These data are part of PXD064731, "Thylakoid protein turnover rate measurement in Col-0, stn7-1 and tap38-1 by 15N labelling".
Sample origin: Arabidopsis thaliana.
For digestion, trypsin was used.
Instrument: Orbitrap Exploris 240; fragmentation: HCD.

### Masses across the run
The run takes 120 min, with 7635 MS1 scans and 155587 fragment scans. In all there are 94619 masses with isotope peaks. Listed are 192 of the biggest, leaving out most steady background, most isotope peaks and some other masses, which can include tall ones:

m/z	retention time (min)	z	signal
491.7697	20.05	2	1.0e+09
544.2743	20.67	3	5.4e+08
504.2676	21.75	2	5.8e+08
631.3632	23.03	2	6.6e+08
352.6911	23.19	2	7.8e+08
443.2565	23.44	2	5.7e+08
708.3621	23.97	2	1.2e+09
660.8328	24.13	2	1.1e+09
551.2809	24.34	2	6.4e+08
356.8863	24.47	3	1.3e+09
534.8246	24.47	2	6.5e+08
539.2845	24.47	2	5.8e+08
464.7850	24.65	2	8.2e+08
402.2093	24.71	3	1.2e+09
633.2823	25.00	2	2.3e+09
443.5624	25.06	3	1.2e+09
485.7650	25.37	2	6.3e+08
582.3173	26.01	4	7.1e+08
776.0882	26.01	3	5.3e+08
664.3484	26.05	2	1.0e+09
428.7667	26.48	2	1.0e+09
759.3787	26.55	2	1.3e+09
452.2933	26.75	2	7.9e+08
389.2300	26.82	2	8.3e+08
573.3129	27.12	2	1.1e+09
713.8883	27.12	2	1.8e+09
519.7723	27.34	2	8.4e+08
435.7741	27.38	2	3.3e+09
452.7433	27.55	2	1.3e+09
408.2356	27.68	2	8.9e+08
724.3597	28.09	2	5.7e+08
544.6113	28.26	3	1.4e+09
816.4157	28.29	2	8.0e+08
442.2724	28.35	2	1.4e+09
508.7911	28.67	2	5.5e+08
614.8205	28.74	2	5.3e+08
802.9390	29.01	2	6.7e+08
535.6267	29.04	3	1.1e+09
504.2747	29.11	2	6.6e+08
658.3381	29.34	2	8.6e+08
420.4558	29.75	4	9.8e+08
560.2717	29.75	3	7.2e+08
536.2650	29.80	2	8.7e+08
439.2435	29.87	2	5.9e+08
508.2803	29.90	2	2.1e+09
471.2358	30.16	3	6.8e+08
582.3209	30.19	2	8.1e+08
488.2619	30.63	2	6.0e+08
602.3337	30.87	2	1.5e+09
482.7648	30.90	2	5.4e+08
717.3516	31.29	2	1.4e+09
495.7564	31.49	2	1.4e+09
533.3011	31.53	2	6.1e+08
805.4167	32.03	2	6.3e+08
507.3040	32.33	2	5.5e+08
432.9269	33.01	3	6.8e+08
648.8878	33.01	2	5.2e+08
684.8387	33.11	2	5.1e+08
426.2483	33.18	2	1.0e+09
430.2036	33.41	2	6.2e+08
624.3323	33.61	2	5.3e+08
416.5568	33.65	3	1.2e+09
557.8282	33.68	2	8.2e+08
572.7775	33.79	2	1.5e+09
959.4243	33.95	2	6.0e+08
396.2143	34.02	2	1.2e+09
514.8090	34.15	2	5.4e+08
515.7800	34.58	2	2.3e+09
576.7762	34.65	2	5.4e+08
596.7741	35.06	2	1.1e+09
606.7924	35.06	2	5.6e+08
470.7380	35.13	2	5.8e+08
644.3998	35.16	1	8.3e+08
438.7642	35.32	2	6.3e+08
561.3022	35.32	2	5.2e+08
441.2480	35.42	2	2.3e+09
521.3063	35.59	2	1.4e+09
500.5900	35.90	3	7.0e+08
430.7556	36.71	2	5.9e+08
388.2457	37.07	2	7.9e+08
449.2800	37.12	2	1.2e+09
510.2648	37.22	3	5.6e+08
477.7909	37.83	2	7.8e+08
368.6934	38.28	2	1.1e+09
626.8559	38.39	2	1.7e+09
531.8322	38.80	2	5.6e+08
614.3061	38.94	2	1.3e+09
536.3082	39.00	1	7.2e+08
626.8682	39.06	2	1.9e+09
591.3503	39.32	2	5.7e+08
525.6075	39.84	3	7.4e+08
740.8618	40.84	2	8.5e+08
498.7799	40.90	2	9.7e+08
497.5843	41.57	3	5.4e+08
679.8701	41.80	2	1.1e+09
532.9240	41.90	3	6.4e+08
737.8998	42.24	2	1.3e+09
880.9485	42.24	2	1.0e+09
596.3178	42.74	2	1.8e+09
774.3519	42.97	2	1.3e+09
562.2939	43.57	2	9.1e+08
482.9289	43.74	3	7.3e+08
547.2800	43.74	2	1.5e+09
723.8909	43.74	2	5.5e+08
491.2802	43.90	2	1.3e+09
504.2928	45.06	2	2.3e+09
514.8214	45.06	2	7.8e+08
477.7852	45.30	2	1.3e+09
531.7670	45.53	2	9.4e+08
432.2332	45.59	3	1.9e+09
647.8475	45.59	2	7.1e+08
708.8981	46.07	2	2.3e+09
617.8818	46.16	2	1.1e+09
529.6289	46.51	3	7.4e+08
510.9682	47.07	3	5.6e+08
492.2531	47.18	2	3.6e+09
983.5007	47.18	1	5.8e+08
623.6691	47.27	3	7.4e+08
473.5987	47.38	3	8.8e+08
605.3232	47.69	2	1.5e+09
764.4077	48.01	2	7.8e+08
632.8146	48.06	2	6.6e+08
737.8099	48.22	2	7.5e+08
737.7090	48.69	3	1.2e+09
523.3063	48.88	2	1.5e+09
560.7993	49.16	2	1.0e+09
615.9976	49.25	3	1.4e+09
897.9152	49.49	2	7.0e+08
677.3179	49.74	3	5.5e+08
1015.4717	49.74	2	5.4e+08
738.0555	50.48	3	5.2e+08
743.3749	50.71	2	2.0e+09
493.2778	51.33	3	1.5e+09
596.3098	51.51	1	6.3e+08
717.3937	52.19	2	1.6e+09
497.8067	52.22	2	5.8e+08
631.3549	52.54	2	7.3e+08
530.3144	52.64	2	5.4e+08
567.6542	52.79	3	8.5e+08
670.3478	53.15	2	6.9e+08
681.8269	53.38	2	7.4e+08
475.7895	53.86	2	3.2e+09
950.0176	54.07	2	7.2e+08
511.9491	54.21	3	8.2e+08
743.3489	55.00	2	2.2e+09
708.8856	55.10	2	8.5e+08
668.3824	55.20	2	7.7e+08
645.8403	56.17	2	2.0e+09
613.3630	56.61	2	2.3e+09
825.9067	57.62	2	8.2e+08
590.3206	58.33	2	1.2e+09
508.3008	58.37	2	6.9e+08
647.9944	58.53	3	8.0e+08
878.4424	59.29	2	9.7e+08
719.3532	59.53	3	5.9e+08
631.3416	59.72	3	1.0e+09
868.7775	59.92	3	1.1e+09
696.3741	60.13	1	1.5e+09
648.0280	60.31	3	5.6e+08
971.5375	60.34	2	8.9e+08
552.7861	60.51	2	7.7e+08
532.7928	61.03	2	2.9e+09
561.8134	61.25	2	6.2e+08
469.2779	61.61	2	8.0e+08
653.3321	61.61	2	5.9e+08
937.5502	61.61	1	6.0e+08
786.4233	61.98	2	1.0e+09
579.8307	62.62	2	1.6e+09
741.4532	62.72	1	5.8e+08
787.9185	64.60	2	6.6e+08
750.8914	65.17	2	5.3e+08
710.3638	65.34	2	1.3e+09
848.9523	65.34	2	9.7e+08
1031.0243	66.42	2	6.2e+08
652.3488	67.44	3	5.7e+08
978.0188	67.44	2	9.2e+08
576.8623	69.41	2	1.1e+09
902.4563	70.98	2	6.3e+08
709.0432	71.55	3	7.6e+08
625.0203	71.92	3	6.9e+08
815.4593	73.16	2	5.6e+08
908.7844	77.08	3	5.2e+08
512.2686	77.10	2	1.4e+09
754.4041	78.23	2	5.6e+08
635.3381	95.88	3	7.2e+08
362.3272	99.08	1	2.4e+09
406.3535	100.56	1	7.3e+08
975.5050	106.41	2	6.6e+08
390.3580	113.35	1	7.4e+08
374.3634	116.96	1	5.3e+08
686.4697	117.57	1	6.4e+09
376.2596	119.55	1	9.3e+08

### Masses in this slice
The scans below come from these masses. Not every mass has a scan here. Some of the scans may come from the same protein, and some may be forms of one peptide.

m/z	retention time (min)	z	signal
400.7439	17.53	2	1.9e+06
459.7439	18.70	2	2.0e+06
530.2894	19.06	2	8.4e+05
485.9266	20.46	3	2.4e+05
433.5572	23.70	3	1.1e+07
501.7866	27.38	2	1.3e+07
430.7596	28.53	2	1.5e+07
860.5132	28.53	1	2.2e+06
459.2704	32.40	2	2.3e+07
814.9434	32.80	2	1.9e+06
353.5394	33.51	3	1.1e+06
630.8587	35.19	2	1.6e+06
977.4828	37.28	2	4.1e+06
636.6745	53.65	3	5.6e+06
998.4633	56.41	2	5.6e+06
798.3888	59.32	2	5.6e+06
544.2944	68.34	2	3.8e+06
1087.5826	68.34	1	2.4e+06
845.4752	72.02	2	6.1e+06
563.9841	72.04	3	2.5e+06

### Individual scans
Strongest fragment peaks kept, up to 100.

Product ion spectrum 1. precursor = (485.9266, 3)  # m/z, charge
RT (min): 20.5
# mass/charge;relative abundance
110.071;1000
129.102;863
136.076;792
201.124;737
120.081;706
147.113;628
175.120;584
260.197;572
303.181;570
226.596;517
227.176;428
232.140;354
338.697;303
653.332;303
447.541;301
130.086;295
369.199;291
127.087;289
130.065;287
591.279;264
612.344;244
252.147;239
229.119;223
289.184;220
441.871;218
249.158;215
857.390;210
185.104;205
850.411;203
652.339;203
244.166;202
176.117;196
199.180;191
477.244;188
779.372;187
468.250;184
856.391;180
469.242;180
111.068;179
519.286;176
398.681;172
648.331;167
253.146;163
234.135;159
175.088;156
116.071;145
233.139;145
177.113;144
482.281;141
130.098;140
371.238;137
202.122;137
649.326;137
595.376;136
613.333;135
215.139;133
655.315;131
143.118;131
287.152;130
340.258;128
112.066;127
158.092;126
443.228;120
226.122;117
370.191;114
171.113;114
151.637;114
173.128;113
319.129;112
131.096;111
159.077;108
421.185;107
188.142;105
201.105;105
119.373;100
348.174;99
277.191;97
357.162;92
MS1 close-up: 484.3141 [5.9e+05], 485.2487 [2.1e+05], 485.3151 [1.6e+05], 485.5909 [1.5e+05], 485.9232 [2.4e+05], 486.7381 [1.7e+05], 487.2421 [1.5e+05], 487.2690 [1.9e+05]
Fragment annotation: y1 +R at 175.120; y2 +G at 232.140; y5 +SVT at 519.286; y6 +E at 648.331; y7 +M at 779.372; y8 +A at 850.411; b3 +RTL at 371.238; b5++ +PH at 303.181; b6++ +A at 338.697; y1-NH3 at 158.092; immonium H at 110.071
Call: RTLPHAMESVTGR picked at isotope +1, probability 99%

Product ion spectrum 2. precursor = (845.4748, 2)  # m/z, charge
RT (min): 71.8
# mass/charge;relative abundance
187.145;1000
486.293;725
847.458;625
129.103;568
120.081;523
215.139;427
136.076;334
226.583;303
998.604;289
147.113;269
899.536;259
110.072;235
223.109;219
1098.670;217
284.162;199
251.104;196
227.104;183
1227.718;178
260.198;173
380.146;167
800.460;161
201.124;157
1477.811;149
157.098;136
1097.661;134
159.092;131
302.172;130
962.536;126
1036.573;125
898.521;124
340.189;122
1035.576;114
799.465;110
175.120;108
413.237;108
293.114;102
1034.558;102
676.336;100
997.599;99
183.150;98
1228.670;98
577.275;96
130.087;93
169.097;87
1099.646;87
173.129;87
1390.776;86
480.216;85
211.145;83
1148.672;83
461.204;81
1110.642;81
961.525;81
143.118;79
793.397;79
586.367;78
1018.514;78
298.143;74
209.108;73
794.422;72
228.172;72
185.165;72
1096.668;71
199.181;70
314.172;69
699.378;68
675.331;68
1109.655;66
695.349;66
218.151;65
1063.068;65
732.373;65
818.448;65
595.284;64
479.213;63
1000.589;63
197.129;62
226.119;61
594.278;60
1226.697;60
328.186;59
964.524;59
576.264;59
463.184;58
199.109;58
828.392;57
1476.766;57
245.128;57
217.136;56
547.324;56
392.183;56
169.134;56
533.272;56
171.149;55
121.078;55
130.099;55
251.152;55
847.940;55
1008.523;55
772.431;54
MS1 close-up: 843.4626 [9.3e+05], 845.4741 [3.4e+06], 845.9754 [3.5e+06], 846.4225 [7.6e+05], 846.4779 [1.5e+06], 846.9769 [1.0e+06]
Fragment annotation: y1 +K at 147.113; y2 +L at 260.198; y4 +PE at 486.293; y7 +DVV at 799.465; y8 +V at 898.521; y9 +V at 997.599; y10 +V at 1096.668; b2 +TL at 215.139; b3 +S at 302.172; b5 +YE at 594.278; y1-H2O at 129.103; y1-NH3 at 130.087; b2-H2O at 197.129; b3-H2O at 284.162; b5-H2O at 576.264; b6-H2O at 675.331; a2 at 187.145; VVD internal at 314.172; EVV internal at 328.186; PEL internal at 340.189; SYE internal at 380.146; YEV internal at 392.183; VVVD internal at 413.237; SYEV internal at 479.213; immonium Y at 136.076
Call: TLSYEVVVDVVPELK, probability 99%

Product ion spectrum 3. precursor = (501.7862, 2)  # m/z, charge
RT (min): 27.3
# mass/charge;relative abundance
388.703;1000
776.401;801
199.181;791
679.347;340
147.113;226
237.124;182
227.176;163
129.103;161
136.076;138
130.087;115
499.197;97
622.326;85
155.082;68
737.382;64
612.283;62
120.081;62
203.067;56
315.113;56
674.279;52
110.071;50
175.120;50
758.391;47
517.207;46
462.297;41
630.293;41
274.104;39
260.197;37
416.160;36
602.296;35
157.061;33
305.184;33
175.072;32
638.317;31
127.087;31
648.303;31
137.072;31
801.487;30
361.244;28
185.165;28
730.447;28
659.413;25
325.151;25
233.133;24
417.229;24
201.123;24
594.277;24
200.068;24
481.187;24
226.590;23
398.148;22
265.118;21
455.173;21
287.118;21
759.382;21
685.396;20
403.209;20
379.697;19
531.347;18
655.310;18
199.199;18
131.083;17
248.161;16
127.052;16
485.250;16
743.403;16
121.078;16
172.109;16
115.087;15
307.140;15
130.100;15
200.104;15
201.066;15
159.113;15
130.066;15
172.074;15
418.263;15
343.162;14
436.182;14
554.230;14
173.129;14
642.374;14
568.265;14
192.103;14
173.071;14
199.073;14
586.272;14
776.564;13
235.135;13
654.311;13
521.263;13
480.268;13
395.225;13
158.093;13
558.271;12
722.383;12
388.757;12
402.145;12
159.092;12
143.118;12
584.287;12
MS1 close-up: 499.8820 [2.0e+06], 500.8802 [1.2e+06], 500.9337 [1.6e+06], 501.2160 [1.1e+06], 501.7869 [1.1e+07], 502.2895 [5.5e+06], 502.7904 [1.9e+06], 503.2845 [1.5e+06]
Fragment annotation: y1 +K at 147.113; y2 +L at 260.197; y3 +T at 361.244; y4 +T at 462.297; y5 +C[+57.0215] at 622.326; y6 +G at 679.347; y7 +P at 776.401; y7++ at 388.703; b2 +LL at 227.176; y1-H2O at 129.103; y1-NH3 at 130.087; y7-H2O at 758.391; y7-NH3 at 759.382; y7-H2O++ at 379.697; a2 at 199.181; PG-CO internal at 127.087; PG internal at 155.082; PGC[+57.0215] internal at 315.113; PGC[+57.0215]T internal at 416.160; PGC[+57.0215]TT internal at 517.207; PGC[+57.0215]TTL internal at 630.293
Call: LLPGC[+57.0215]TTLK, probability 99%

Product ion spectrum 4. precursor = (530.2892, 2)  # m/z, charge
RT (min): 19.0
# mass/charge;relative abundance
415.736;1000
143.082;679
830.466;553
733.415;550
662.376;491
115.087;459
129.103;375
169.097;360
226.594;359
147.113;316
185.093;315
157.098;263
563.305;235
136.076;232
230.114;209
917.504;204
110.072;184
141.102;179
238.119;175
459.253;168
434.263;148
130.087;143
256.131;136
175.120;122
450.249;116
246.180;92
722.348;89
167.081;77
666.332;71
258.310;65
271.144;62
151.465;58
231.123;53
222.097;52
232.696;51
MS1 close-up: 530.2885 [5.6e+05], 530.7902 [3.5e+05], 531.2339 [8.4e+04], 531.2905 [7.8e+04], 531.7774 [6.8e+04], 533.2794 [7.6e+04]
Fragment annotation: y1 +K at 147.113; y2 +V at 246.180; y4 +TS at 434.263; y5 +E at 563.305; y6 +V at 662.376; y7 +A at 733.415; y8 +P at 830.466; y8++ at 415.736; y9 +S at 917.504; y9++ at 459.253; b2 +AA at 143.082; b3 +S at 230.114; y1-H2O at 129.103; y1-NH3 at 130.087; y9-H2O++ at 450.249; a2 at 115.087; PA-CO internal at 141.102; SP-CO internal at 157.098; SP-H2O internal at 167.081; PA internal at 169.097; SP internal at 185.093; ASP-H2O internal at 238.119; ASP internal at 256.131
Call: AASPAVETSVK, probability 99%

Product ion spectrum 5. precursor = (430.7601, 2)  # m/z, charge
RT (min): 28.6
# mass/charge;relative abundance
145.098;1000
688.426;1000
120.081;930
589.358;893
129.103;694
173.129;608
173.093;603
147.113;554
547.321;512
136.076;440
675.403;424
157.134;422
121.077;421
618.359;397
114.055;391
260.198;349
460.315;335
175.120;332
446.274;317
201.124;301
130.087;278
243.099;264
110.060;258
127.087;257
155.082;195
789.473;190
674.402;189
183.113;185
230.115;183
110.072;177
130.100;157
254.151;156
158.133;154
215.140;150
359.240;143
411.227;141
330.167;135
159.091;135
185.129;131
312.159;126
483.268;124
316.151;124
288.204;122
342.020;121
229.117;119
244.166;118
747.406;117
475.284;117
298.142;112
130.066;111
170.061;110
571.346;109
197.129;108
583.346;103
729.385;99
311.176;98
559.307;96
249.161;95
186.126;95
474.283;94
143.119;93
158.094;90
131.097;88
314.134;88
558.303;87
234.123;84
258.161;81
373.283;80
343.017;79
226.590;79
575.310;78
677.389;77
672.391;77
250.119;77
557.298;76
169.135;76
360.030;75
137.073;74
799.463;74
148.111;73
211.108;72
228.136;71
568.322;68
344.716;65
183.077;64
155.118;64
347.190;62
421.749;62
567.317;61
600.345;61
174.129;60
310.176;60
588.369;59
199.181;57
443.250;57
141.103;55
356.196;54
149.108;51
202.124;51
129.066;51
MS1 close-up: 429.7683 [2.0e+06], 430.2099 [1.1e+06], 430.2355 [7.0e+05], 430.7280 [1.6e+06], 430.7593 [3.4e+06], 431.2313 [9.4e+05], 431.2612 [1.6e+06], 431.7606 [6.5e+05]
Fragment annotation: y1 +K at 147.113; y2 +L at 260.198; y3 +I at 373.283; y4 +S at 460.315; y5 +E at 589.358; y6 +V at 688.426; y6++ at 344.716; y7 +T at 789.473; b2 +AT at 173.093; y1-H2O at 129.103; y1-NH3 at 130.087; y5-H2O at 571.346; b2-H2O at 155.082; b3-H2O at 254.151; a2 at 145.098; a3 at 244.166; VES-H2O internal at 298.142; TVE-H2O internal at 312.159; VES internal at 316.151; TVE internal at 330.167; ESIL internal at 443.250
Call: ATVESILK, probability 99%

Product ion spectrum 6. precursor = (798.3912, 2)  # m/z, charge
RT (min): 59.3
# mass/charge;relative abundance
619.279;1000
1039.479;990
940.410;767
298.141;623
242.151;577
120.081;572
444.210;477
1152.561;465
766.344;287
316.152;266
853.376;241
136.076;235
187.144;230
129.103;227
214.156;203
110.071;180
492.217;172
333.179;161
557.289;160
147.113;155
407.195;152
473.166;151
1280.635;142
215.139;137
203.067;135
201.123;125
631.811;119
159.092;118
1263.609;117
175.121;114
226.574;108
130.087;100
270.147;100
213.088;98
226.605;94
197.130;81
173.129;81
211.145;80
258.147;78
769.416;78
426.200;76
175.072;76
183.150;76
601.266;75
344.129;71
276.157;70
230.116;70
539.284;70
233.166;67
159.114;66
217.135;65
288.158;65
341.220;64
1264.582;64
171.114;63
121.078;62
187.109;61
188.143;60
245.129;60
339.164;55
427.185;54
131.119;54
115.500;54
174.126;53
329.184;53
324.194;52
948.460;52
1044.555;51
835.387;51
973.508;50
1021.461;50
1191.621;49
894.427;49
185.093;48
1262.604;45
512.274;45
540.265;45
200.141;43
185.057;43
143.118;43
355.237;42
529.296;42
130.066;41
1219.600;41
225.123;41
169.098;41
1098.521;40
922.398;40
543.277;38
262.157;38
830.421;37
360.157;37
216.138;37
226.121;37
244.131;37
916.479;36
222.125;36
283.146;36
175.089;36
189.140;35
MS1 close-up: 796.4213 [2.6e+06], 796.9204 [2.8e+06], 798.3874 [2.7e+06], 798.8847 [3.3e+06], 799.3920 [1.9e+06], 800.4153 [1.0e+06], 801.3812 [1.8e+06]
Fragment annotation: y1 +K at 147.113; y2 +E at 276.157; y3 +M at 407.195; y5 +PD at 619.279; y6 +F at 766.344; y7 +S at 853.376; y7++ at 427.185; y8 +S at 940.410; y9 +V at 1039.479; y10 +I at 1152.561; y11 +Q at 1280.635; b2 +DS at 203.067; b3 +I at 316.152; b4 +Q at 444.210; b5 +I at 557.289; b8 +VSS at 830.421; y1-H2O at 129.103; y1-NH3 at 130.087; y2-H2O at 258.147; y5-H2O at 601.266; y8-H2O at 922.398; y9-H2O at 1021.461; y11-H2O at 1262.604; y11-NH3 at 1263.609; y11-H2O++ at 631.811; b2-H2O at 185.057; b3-H2O at 298.141; b4-H2O at 426.200; b5-H2O at 539.284; b5-NH3 at 540.265; a2 at 175.072; a3 at 288.158; a5 at 529.296; VS-CO internal at 159.114; VS-H2O internal at 169.098; SI-CO internal at 173.129; PD-CO internal at 185.093; VS internal at 187.109; SI internal at 201.123; PD internal at 213.088; IQ-CO internal at 214.156; FP-CO internal at 217.135; IQ internal at 242.151; FP internal at 245.129; SIQ internal at 329.184; QIV internal at 341.220; PDM internal at 344.129; IQI internal at 355.237; FPD internal at 360.157; immonium F at 120.081
Call: DSIQIVSSFPDMEK, probability 99%

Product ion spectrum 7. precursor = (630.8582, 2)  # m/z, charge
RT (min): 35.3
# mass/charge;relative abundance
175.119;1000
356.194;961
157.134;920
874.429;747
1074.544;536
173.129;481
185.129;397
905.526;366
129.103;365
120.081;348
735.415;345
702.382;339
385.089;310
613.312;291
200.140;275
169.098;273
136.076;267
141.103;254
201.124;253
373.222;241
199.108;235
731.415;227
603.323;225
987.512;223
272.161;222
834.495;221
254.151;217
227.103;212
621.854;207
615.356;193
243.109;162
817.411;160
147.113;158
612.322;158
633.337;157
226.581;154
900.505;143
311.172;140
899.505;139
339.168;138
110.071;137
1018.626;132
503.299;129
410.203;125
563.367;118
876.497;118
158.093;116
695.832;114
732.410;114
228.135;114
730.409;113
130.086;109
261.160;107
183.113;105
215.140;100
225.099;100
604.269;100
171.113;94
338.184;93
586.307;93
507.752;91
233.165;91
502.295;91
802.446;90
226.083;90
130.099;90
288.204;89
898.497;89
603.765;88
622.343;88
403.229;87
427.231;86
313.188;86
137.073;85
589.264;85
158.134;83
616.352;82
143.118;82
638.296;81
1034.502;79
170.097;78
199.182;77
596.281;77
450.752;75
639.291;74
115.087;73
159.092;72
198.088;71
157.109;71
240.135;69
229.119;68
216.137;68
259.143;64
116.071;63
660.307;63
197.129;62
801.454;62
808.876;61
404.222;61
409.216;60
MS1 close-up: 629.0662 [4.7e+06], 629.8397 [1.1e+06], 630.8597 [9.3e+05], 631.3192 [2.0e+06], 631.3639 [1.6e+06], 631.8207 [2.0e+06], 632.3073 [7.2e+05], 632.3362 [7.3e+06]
Fragment annotation: y1 +R at 175.119; y4 +IFK at 563.367; y6 +GD at 735.415; y8 +AV at 905.526; b2 +QN at 243.109; b3 +I at 356.194; b4 +A at 427.231; y1-H2O at 157.109; y1-NH3 at 158.093; b2-H2O at 225.099; b2-NH3 at 226.083; b3-H2O at 338.184; b3-NH3 at 339.168; b4-H2O at 409.216; b4-NH3 at 410.203; p-H2O++ at 621.854; p-NH3++ at 622.343; AVG internal at 228.135; immonium F at 120.081
Call: QNIAVGDIFKR, probability 99%

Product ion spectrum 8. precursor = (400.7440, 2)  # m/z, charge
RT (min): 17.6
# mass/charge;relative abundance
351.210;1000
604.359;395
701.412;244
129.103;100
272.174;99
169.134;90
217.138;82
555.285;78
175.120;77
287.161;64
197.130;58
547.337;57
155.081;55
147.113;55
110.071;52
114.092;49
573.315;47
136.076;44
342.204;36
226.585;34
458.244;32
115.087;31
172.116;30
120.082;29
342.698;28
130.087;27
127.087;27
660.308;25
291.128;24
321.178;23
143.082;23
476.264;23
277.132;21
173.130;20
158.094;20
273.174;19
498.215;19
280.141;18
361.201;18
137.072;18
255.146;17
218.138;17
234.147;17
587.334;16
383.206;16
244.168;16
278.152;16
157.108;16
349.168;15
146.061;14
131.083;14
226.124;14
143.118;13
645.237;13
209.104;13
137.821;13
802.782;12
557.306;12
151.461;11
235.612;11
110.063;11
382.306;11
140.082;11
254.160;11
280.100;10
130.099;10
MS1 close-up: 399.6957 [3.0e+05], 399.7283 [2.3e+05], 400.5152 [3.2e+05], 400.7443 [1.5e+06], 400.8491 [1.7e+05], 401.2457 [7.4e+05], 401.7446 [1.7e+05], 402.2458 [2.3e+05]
Fragment annotation: y1 +K at 147.113; y2 +P at 244.168; y4 +FR at 547.337; y5 +G at 604.359; y6 +P at 701.412; y6++ at 351.210; b2 +VP at 197.130; y1-H2O at 129.103; y1-NH3 at 130.087; y5-NH3 at 587.334; y6-NH3++ at 342.698; b4-H2O at 383.206; a2 at 169.134; PG-CO internal at 127.087; PG internal at 155.081; RP internal at 254.160; GFR internal at 361.201; immonium F at 120.082
Call: VPGFRPK, probability 95%

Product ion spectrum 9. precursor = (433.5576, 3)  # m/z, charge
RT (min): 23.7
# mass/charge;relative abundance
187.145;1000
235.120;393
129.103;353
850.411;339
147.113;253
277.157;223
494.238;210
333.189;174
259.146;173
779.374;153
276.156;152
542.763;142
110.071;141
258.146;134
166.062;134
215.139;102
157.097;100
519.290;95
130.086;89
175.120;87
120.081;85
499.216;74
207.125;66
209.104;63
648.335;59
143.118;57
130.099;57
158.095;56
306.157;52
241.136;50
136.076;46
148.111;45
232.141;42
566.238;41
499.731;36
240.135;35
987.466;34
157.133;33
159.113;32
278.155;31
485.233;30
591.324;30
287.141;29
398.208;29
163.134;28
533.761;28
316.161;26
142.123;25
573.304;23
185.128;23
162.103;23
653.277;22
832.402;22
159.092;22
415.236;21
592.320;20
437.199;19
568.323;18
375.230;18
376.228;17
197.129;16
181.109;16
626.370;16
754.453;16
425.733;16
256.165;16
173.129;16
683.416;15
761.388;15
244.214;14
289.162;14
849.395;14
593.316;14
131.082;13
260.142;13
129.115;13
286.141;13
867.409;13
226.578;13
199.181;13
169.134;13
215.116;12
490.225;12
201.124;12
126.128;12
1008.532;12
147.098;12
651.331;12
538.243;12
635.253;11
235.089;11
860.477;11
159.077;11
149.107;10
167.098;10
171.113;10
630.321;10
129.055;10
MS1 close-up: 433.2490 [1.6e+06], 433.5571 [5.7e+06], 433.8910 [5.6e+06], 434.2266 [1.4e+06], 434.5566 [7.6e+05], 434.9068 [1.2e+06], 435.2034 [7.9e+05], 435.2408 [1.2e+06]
Fragment annotation: y1 +R at 175.120; y2 +G at 232.141; y3 +T at 333.189; y3++ at 167.098; y5 +SV at 519.290; y6 +E at 648.335; y7 +M at 779.374; y8 +A at 850.411; y9 +H at 987.466; y9++ at 494.238; y10++ +P at 542.763; b2 +TL at 215.139; b6 at 651.331; b8 +ES at 867.409; y1-NH3 at 158.095; y2-NH3 at 215.116; y3-NH3 at 316.161; y4-NH3 at 415.236; y6-H2O at 630.321; y8-H2O at 832.402; y9-H2O++ at 485.233; y10-H2O++ at 533.761; b2-H2O at 197.129; b8-H2O at 849.395; a2 at 187.145; TG-CO internal at 131.082; TG internal at 159.077; VT-CO internal at 173.129; HA-CO internal at 181.109; VT internal at 201.124; PH-CO internal at 207.125; HA internal at 209.104; PH internal at 235.120; VTG-H2O internal at 240.135; VTG internal at 258.146; PHA internal at 306.157; PHAM internal at 437.199; PHAME internal at 566.238; PHAMES internal at 653.277; immonium H at 110.071; immonium R at 129.115
Call: TLPHAMESVTGR, probability 99%

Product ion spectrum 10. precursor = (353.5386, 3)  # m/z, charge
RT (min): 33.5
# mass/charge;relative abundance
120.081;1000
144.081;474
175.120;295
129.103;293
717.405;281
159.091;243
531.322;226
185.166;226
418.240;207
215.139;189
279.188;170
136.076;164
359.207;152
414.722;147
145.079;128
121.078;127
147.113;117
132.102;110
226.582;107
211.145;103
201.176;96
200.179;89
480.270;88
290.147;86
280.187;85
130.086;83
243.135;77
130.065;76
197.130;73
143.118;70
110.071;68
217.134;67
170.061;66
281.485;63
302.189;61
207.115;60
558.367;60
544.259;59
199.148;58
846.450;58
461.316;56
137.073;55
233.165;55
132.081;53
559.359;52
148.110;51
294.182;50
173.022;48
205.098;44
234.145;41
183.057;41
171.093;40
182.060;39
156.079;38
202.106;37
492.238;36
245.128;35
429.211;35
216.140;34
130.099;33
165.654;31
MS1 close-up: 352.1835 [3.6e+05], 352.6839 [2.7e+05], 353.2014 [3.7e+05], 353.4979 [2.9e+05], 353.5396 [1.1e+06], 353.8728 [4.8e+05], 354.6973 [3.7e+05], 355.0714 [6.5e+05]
Fragment annotation: y1 +R at 175.120; y2 +D at 290.147; y3 +K at 418.240; y4 +L at 531.322; y5 +W at 717.405; y5++ at 359.207; y6 +E at 846.450; y7++ +L at 480.270; y6-H2O++ at 414.722; a2 at 185.166; LEW internal at 429.211; immonium W at 159.091
Call: VLEWLKDR, probability 99%

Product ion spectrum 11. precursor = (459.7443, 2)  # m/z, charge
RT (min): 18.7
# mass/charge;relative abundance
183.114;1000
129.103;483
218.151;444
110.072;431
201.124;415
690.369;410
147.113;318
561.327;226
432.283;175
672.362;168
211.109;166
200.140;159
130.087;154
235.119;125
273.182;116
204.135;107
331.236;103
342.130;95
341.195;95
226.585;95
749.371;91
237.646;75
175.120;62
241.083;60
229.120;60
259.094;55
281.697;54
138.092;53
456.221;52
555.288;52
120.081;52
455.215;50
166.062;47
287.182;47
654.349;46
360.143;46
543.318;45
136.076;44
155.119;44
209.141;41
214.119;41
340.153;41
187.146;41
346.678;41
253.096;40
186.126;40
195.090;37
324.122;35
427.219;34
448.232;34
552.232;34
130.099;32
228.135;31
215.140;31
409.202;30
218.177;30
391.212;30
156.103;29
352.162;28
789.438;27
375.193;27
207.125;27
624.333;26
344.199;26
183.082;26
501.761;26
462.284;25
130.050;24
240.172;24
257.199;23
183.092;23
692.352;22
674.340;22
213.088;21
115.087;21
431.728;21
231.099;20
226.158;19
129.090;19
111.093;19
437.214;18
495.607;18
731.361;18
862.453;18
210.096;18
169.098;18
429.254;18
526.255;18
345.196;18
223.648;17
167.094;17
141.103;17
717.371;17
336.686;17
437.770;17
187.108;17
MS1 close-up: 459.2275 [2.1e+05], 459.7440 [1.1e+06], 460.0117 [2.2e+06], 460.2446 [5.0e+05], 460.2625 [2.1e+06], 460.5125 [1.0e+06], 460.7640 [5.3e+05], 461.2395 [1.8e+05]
Fragment annotation: y1 +K at 147.113; y2 +A at 218.151; y3 +L at 331.236; y4 +T at 432.283; y5 +E at 561.327; y6 +E at 690.369; y7 +V at 789.438; b2 +EV at 229.120; y1-H2O at 129.103; y1-NH3 at 130.087; y2-H2O at 200.140; y5-H2O at 543.318; y6-H2O at 672.362; y6-H2O++ at 336.686; b2-H2O at 211.109; b3-H2O at 340.153; a2 at 201.124; EET-H2O internal at 342.130; EET internal at 360.143
Call: EVEETLAK, probability 99%
Probable co-eluting peptide: KKPHVNIGTIGHVDHGK [z=4] - y2 at 204.135; b2 at 257.199; y3 at 341.195; y4 at 456.221; y5 at 555.288; y6 at 692.352; y7 at 749.371; y8 at 862.453

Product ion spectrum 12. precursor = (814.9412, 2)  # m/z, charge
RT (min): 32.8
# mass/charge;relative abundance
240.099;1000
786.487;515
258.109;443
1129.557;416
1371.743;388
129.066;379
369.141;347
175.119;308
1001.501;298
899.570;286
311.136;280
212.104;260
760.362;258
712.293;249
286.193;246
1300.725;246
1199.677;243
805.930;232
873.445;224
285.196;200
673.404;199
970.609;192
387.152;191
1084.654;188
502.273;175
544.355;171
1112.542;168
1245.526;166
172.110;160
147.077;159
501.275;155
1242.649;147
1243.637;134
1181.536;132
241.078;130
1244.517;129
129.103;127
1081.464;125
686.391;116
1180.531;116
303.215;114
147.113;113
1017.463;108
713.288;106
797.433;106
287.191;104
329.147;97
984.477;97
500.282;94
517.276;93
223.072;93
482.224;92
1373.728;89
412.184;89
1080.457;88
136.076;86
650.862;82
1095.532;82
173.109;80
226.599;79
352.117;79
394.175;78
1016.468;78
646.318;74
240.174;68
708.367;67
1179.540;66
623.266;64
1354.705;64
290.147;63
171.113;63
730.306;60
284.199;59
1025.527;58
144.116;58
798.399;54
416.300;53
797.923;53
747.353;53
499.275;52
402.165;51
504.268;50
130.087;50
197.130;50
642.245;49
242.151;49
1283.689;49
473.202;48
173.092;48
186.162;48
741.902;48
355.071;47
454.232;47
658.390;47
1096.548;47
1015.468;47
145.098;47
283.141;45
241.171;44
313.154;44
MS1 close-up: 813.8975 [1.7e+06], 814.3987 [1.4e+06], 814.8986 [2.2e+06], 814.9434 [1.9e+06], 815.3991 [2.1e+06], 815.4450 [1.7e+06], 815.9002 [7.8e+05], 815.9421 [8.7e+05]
Fragment annotation: y1 +K at 147.113; y2 +R at 303.215; y3 +I at 416.300; y4 +Q at 544.355; y5 +E at 673.404; y6 +L at 786.487; y7 +I at 899.570; y8 +A at 970.609; y9 +N at 1084.654; y10 +D at 1199.677; y11 +T at 1300.725; y11++ at 650.862; y12++ +A at 686.391; b2 +EQ at 258.109; b3 +A at 329.147; b7 at 730.306; y1-H2O at 129.103; y1-NH3 at 130.087; y11-NH3 at 1283.689; y13-NH3++ at 741.902; b2-H2O at 240.099; b3-H2O at 311.136; b4-H2O at 412.184; b6-NH3 at 642.245; b7-H2O at 712.293; p-H2O++ at 805.930; AT-CO internal at 145.098; AT internal at 173.092; QI internal at 242.151; ATDN internal at 402.165
Call: EQATDNAILEQIRK, probability 99%

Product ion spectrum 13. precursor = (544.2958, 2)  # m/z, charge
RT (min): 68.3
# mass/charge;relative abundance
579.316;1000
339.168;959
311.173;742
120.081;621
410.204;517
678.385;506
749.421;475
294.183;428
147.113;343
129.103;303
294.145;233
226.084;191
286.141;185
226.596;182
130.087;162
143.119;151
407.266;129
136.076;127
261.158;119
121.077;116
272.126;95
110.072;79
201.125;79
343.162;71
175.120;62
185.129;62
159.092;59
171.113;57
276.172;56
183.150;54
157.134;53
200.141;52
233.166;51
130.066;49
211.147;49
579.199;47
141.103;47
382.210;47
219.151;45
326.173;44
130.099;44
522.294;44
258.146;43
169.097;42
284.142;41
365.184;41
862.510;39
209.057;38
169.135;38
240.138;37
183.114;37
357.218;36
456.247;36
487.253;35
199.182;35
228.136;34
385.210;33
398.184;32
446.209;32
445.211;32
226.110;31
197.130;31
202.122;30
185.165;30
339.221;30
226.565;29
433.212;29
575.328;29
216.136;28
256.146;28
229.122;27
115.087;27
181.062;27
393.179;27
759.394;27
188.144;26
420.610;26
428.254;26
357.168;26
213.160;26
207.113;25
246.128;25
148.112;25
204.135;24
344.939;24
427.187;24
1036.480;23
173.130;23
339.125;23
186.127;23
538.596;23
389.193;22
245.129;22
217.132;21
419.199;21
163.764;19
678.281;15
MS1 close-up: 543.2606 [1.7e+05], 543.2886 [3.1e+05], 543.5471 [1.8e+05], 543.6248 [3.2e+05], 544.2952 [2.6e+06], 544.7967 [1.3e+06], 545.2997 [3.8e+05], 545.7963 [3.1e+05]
Fragment annotation: y1 +K at 147.113; y2 +F at 294.183; y3 +I at 407.266; y4 +D at 522.294; y5 +G at 579.316; y6 +V at 678.385; y7 +A at 749.421; y8 +I at 862.510; b2 +[-17.0265]-QN at 226.084; b3 +I at 339.168; b4 +A at 410.204; y1-H2O at 129.103; y1-NH3 at 130.087; y2-H2O at 276.172; b2-NH3 at 209.057; b4-NH3 at 393.179; a3 at 311.173; a4 at 382.210; AV-CO internal at 143.119; IA-CO internal at 157.134; AV internal at 171.113; IA internal at 185.129; NI-CO internal at 200.141; NI internal at 228.136; IF-CO internal at 233.166; IF internal at 261.158; VGD internal at 272.126; GDI internal at 286.141; AVGD internal at 343.162; VGDI internal at 385.210; GDIF internal at 433.212; immonium F at 120.081
Call: [-17.0265]-QNIAVGDIFK, probability 99%

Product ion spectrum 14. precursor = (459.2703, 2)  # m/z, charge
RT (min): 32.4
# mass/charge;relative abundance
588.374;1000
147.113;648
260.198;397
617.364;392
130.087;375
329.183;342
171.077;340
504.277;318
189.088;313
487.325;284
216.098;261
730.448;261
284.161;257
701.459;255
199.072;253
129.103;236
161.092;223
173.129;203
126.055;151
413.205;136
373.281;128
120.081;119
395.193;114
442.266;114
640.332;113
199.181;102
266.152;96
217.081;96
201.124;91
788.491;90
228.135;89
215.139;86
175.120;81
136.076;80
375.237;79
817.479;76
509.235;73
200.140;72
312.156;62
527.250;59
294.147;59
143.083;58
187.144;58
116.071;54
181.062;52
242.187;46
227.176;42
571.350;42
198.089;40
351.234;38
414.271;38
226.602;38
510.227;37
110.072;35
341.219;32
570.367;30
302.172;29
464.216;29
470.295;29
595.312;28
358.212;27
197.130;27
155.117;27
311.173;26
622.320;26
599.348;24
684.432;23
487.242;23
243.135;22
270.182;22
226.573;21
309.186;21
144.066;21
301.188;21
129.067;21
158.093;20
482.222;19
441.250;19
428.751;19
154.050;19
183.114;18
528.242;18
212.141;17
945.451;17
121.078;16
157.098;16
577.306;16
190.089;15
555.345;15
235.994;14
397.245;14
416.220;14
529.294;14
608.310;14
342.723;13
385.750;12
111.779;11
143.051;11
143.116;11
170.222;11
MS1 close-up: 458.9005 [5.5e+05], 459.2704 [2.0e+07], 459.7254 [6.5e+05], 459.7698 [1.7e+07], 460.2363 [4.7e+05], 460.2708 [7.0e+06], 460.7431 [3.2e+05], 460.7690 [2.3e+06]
Fragment annotation: y1 +K at 147.113; y2 +I at 260.198; y3 +I at 373.281; y4 +N at 487.325; y5 +T at 588.374; y6 +I at 701.459; y6++ at 351.234; y7 +S at 788.491; b2 +ES at 217.081; y1-H2O at 129.103; y1-NH3 at 130.087; y2-H2O at 242.187; y4-NH3 at 470.295; y5-H2O at 570.367; y5-NH3 at 571.350; y6-NH3 at 684.432; y6-NH3++ at 342.723; b2-H2O at 199.072; b3-H2O at 312.156; b4-H2O at 413.205; b5-H2O at 527.250; b6-H2O at 640.332; a2 at 189.088; a3 at 302.172; SI-CO internal at 173.129; SI-H2O internal at 183.114; IT-CO internal at 187.144; IT-H2O internal at 197.130; TN-H2O internal at 198.089; II-CO internal at 199.181; NI-CO internal at 200.140; SI internal at 201.124; IT internal at 215.139; TN internal at 216.098; II internal at 227.176; NI internal at 228.135; ITN-H2O internal at 311.173; ITN internal at 329.183; NII internal at 341.219; ITNI internal at 442.266
Call: ESITNIIK, probability 99%

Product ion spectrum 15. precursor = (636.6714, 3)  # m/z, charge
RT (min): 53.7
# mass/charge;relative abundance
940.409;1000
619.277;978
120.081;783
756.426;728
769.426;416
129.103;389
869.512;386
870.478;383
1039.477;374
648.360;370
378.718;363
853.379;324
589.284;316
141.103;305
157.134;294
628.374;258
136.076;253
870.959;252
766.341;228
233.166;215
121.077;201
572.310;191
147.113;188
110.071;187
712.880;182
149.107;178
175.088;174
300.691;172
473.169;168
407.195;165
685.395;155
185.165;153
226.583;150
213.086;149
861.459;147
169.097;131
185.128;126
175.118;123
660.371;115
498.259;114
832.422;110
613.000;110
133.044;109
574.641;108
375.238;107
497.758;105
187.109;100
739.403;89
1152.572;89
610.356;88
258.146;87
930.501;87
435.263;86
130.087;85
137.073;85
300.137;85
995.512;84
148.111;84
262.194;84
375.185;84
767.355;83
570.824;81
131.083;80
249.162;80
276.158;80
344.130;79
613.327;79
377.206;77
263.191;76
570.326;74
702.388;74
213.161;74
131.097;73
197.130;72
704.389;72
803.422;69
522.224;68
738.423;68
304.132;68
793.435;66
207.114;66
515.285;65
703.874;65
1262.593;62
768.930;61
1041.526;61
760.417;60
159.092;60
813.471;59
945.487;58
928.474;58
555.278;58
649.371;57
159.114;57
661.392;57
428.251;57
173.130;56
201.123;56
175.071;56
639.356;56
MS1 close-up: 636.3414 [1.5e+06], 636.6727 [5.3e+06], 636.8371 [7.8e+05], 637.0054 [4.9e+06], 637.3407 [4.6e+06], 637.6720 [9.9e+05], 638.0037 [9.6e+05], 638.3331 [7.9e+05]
Compared with scan 6, the neutral mass is about 312.22 Da heavier. Shared peaks include that scan's y2, y3, y5, y6, y7, y8, y9 and y10. Moved by the same mass: that scan's b2 to 515.285 (b5 here), b3 to 628.374 (b6 here), b4 to 756.426 (b7 here), b5 to 869.512 (b8 here).
Fragment annotation: y1 +K at 147.113; y2 +E at 276.158; y3 +M at 407.195; y4 +D at 522.224; y5 +P at 619.277; y6 +F at 766.341; y7 +S at 853.379; y8 +S at 940.409; y9 +V at 1039.477; y10 +I at 1152.572; b2 +AL at 185.128; b4 +KD at 428.251; b5 +S at 515.285; b5++ at 258.146; b6 +I at 628.374; b7 +Q at 756.426; b7++ at 378.718; b8 +I at 869.512; b8++ at 435.263; y1-H2O at 129.103; y1-NH3 at 130.087; b3-H2O++ at 148.111; b5-NH3 at 498.259; b6-H2O at 610.356; b7-H2O at 738.423; b7-NH3 at 739.403; a2 at 157.134; VS-CO internal at 159.114; VS-H2O internal at 169.097; SI-CO internal at 173.130; SS internal at 175.071; IV-CO internal at 185.165; VS internal at 187.109; SI internal at 201.123; PD internal at 213.086; IV internal at 213.161; PDM internal at 344.130; PDME internal at 473.169; immonium F at 120.081
Call: ALKDSIQIVSSFPDMEK, probability 99%

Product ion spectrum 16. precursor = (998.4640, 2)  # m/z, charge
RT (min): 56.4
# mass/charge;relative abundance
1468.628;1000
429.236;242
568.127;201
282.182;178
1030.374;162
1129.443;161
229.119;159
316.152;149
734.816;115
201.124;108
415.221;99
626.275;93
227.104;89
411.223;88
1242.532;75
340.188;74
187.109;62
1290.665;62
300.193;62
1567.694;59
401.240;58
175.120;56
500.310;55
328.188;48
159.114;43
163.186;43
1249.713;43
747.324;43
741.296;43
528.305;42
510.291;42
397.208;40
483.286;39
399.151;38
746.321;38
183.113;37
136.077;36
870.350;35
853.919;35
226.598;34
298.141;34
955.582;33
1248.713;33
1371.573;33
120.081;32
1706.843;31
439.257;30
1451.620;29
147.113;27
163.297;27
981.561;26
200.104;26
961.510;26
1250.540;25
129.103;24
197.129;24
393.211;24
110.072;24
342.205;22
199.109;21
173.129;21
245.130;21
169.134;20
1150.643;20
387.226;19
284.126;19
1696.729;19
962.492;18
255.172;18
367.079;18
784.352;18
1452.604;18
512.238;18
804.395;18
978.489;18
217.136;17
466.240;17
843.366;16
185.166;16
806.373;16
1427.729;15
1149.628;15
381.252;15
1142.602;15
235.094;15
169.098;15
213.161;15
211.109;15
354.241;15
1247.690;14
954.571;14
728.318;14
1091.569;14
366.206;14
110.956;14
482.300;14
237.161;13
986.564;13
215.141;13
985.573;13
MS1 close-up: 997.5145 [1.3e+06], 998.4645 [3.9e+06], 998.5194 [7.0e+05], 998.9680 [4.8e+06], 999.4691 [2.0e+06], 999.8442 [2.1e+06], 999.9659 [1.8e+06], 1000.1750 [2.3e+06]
Fragment annotation: y1 +R at 175.120; y3 +YQ at 466.240; y4 +C[+57.0215] at 626.275; y5 +D at 741.296; y6 +E at 870.350; y7 +C[+57.0215] at 1030.374; y8 +V at 1129.443; y9 +I at 1242.532; y10 +E at 1371.573; y11 +P at 1468.628; y11++ at 734.816; y12 +V at 1567.694; y12++ at 784.352; y13 +E at 1696.729; b2 +LS at 201.124; b3 +V at 300.193; b4 +E at 429.236; b5 +V at 528.305; b2-H2O at 183.113; b3-H2O at 282.182; b4-H2O at 411.223; b5-H2O at 510.291; a2 at 173.129; a4 at 401.240; a5 at 500.310; SV-CO internal at 159.114; SV-H2O internal at 169.098; VP-CO internal at 169.134; IV-CO internal at 185.166; SV internal at 187.109; VP internal at 197.129; PE-CO internal at 199.109; VE-H2O internal at 211.109; IV internal at 213.161; PE internal at 227.104; VE internal at 229.119; SVE-H2O internal at 298.141; SVE internal at 316.152; VEV internal at 328.188; PEI internal at 340.188; EIV internal at 342.205; SVEV internal at 415.221; VPEI internal at 439.257; immonium Y at 136.077
Call: LSVEVPEIVC[+57.0215]EDC[+57.0215]YQR, probability 99%

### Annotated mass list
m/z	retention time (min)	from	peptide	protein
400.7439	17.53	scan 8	VPGFRPK	TIG
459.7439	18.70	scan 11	EVEETLAK	TIG
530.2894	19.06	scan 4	AASPAVETSVK	TIG
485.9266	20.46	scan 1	RTLPHAMESVTGR picked at isotope +1	TIG
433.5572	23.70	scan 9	TLPHAMESVTGR	TIG
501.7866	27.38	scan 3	LLPGC[+57.0215]TTLK	TIG
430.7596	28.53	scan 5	ATVESILK	TIG
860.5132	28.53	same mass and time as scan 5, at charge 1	ATVESILK	TIG
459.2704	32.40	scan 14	ESITNIIK	TIG
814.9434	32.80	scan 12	EQATDNAILEQIRK	TIG
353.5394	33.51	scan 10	VLEWLKDR	TIG
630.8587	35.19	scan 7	QNIAVGDIFKR	TIG
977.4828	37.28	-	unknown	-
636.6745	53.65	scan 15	ALKDSIQIVSSFPDMEK	TIG
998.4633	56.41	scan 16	LSVEVPEIVC[+57.0215]EDC[+57.0215]YQR	TIG
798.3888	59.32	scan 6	DSIQIVSSFPDMEK	TIG
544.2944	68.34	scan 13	[-17.0265]-QNIAVGDIFK	TIG
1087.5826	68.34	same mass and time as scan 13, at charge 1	[-17.0265]-QNIAVGDIFK	TIG
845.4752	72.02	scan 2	TLSYEVVVDVVPELK	TIG
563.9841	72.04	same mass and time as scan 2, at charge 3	TLSYEVVVDVVPELK	TIG

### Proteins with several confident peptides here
- Scans 1, 2, 3, 4, 5, 6, 7, 8, 9, 10, 11, 12, 13, 14, 15 and 16: 16 peptides of Trigger factor-like protein TIG, Chloroplastic (TIG, Q8S9L5). These scans cover residues 78-88, 110-125, 136-142, 162-199, 206-220, 373-389, 400-413, 468-486 and 532-539 of its 547 residues.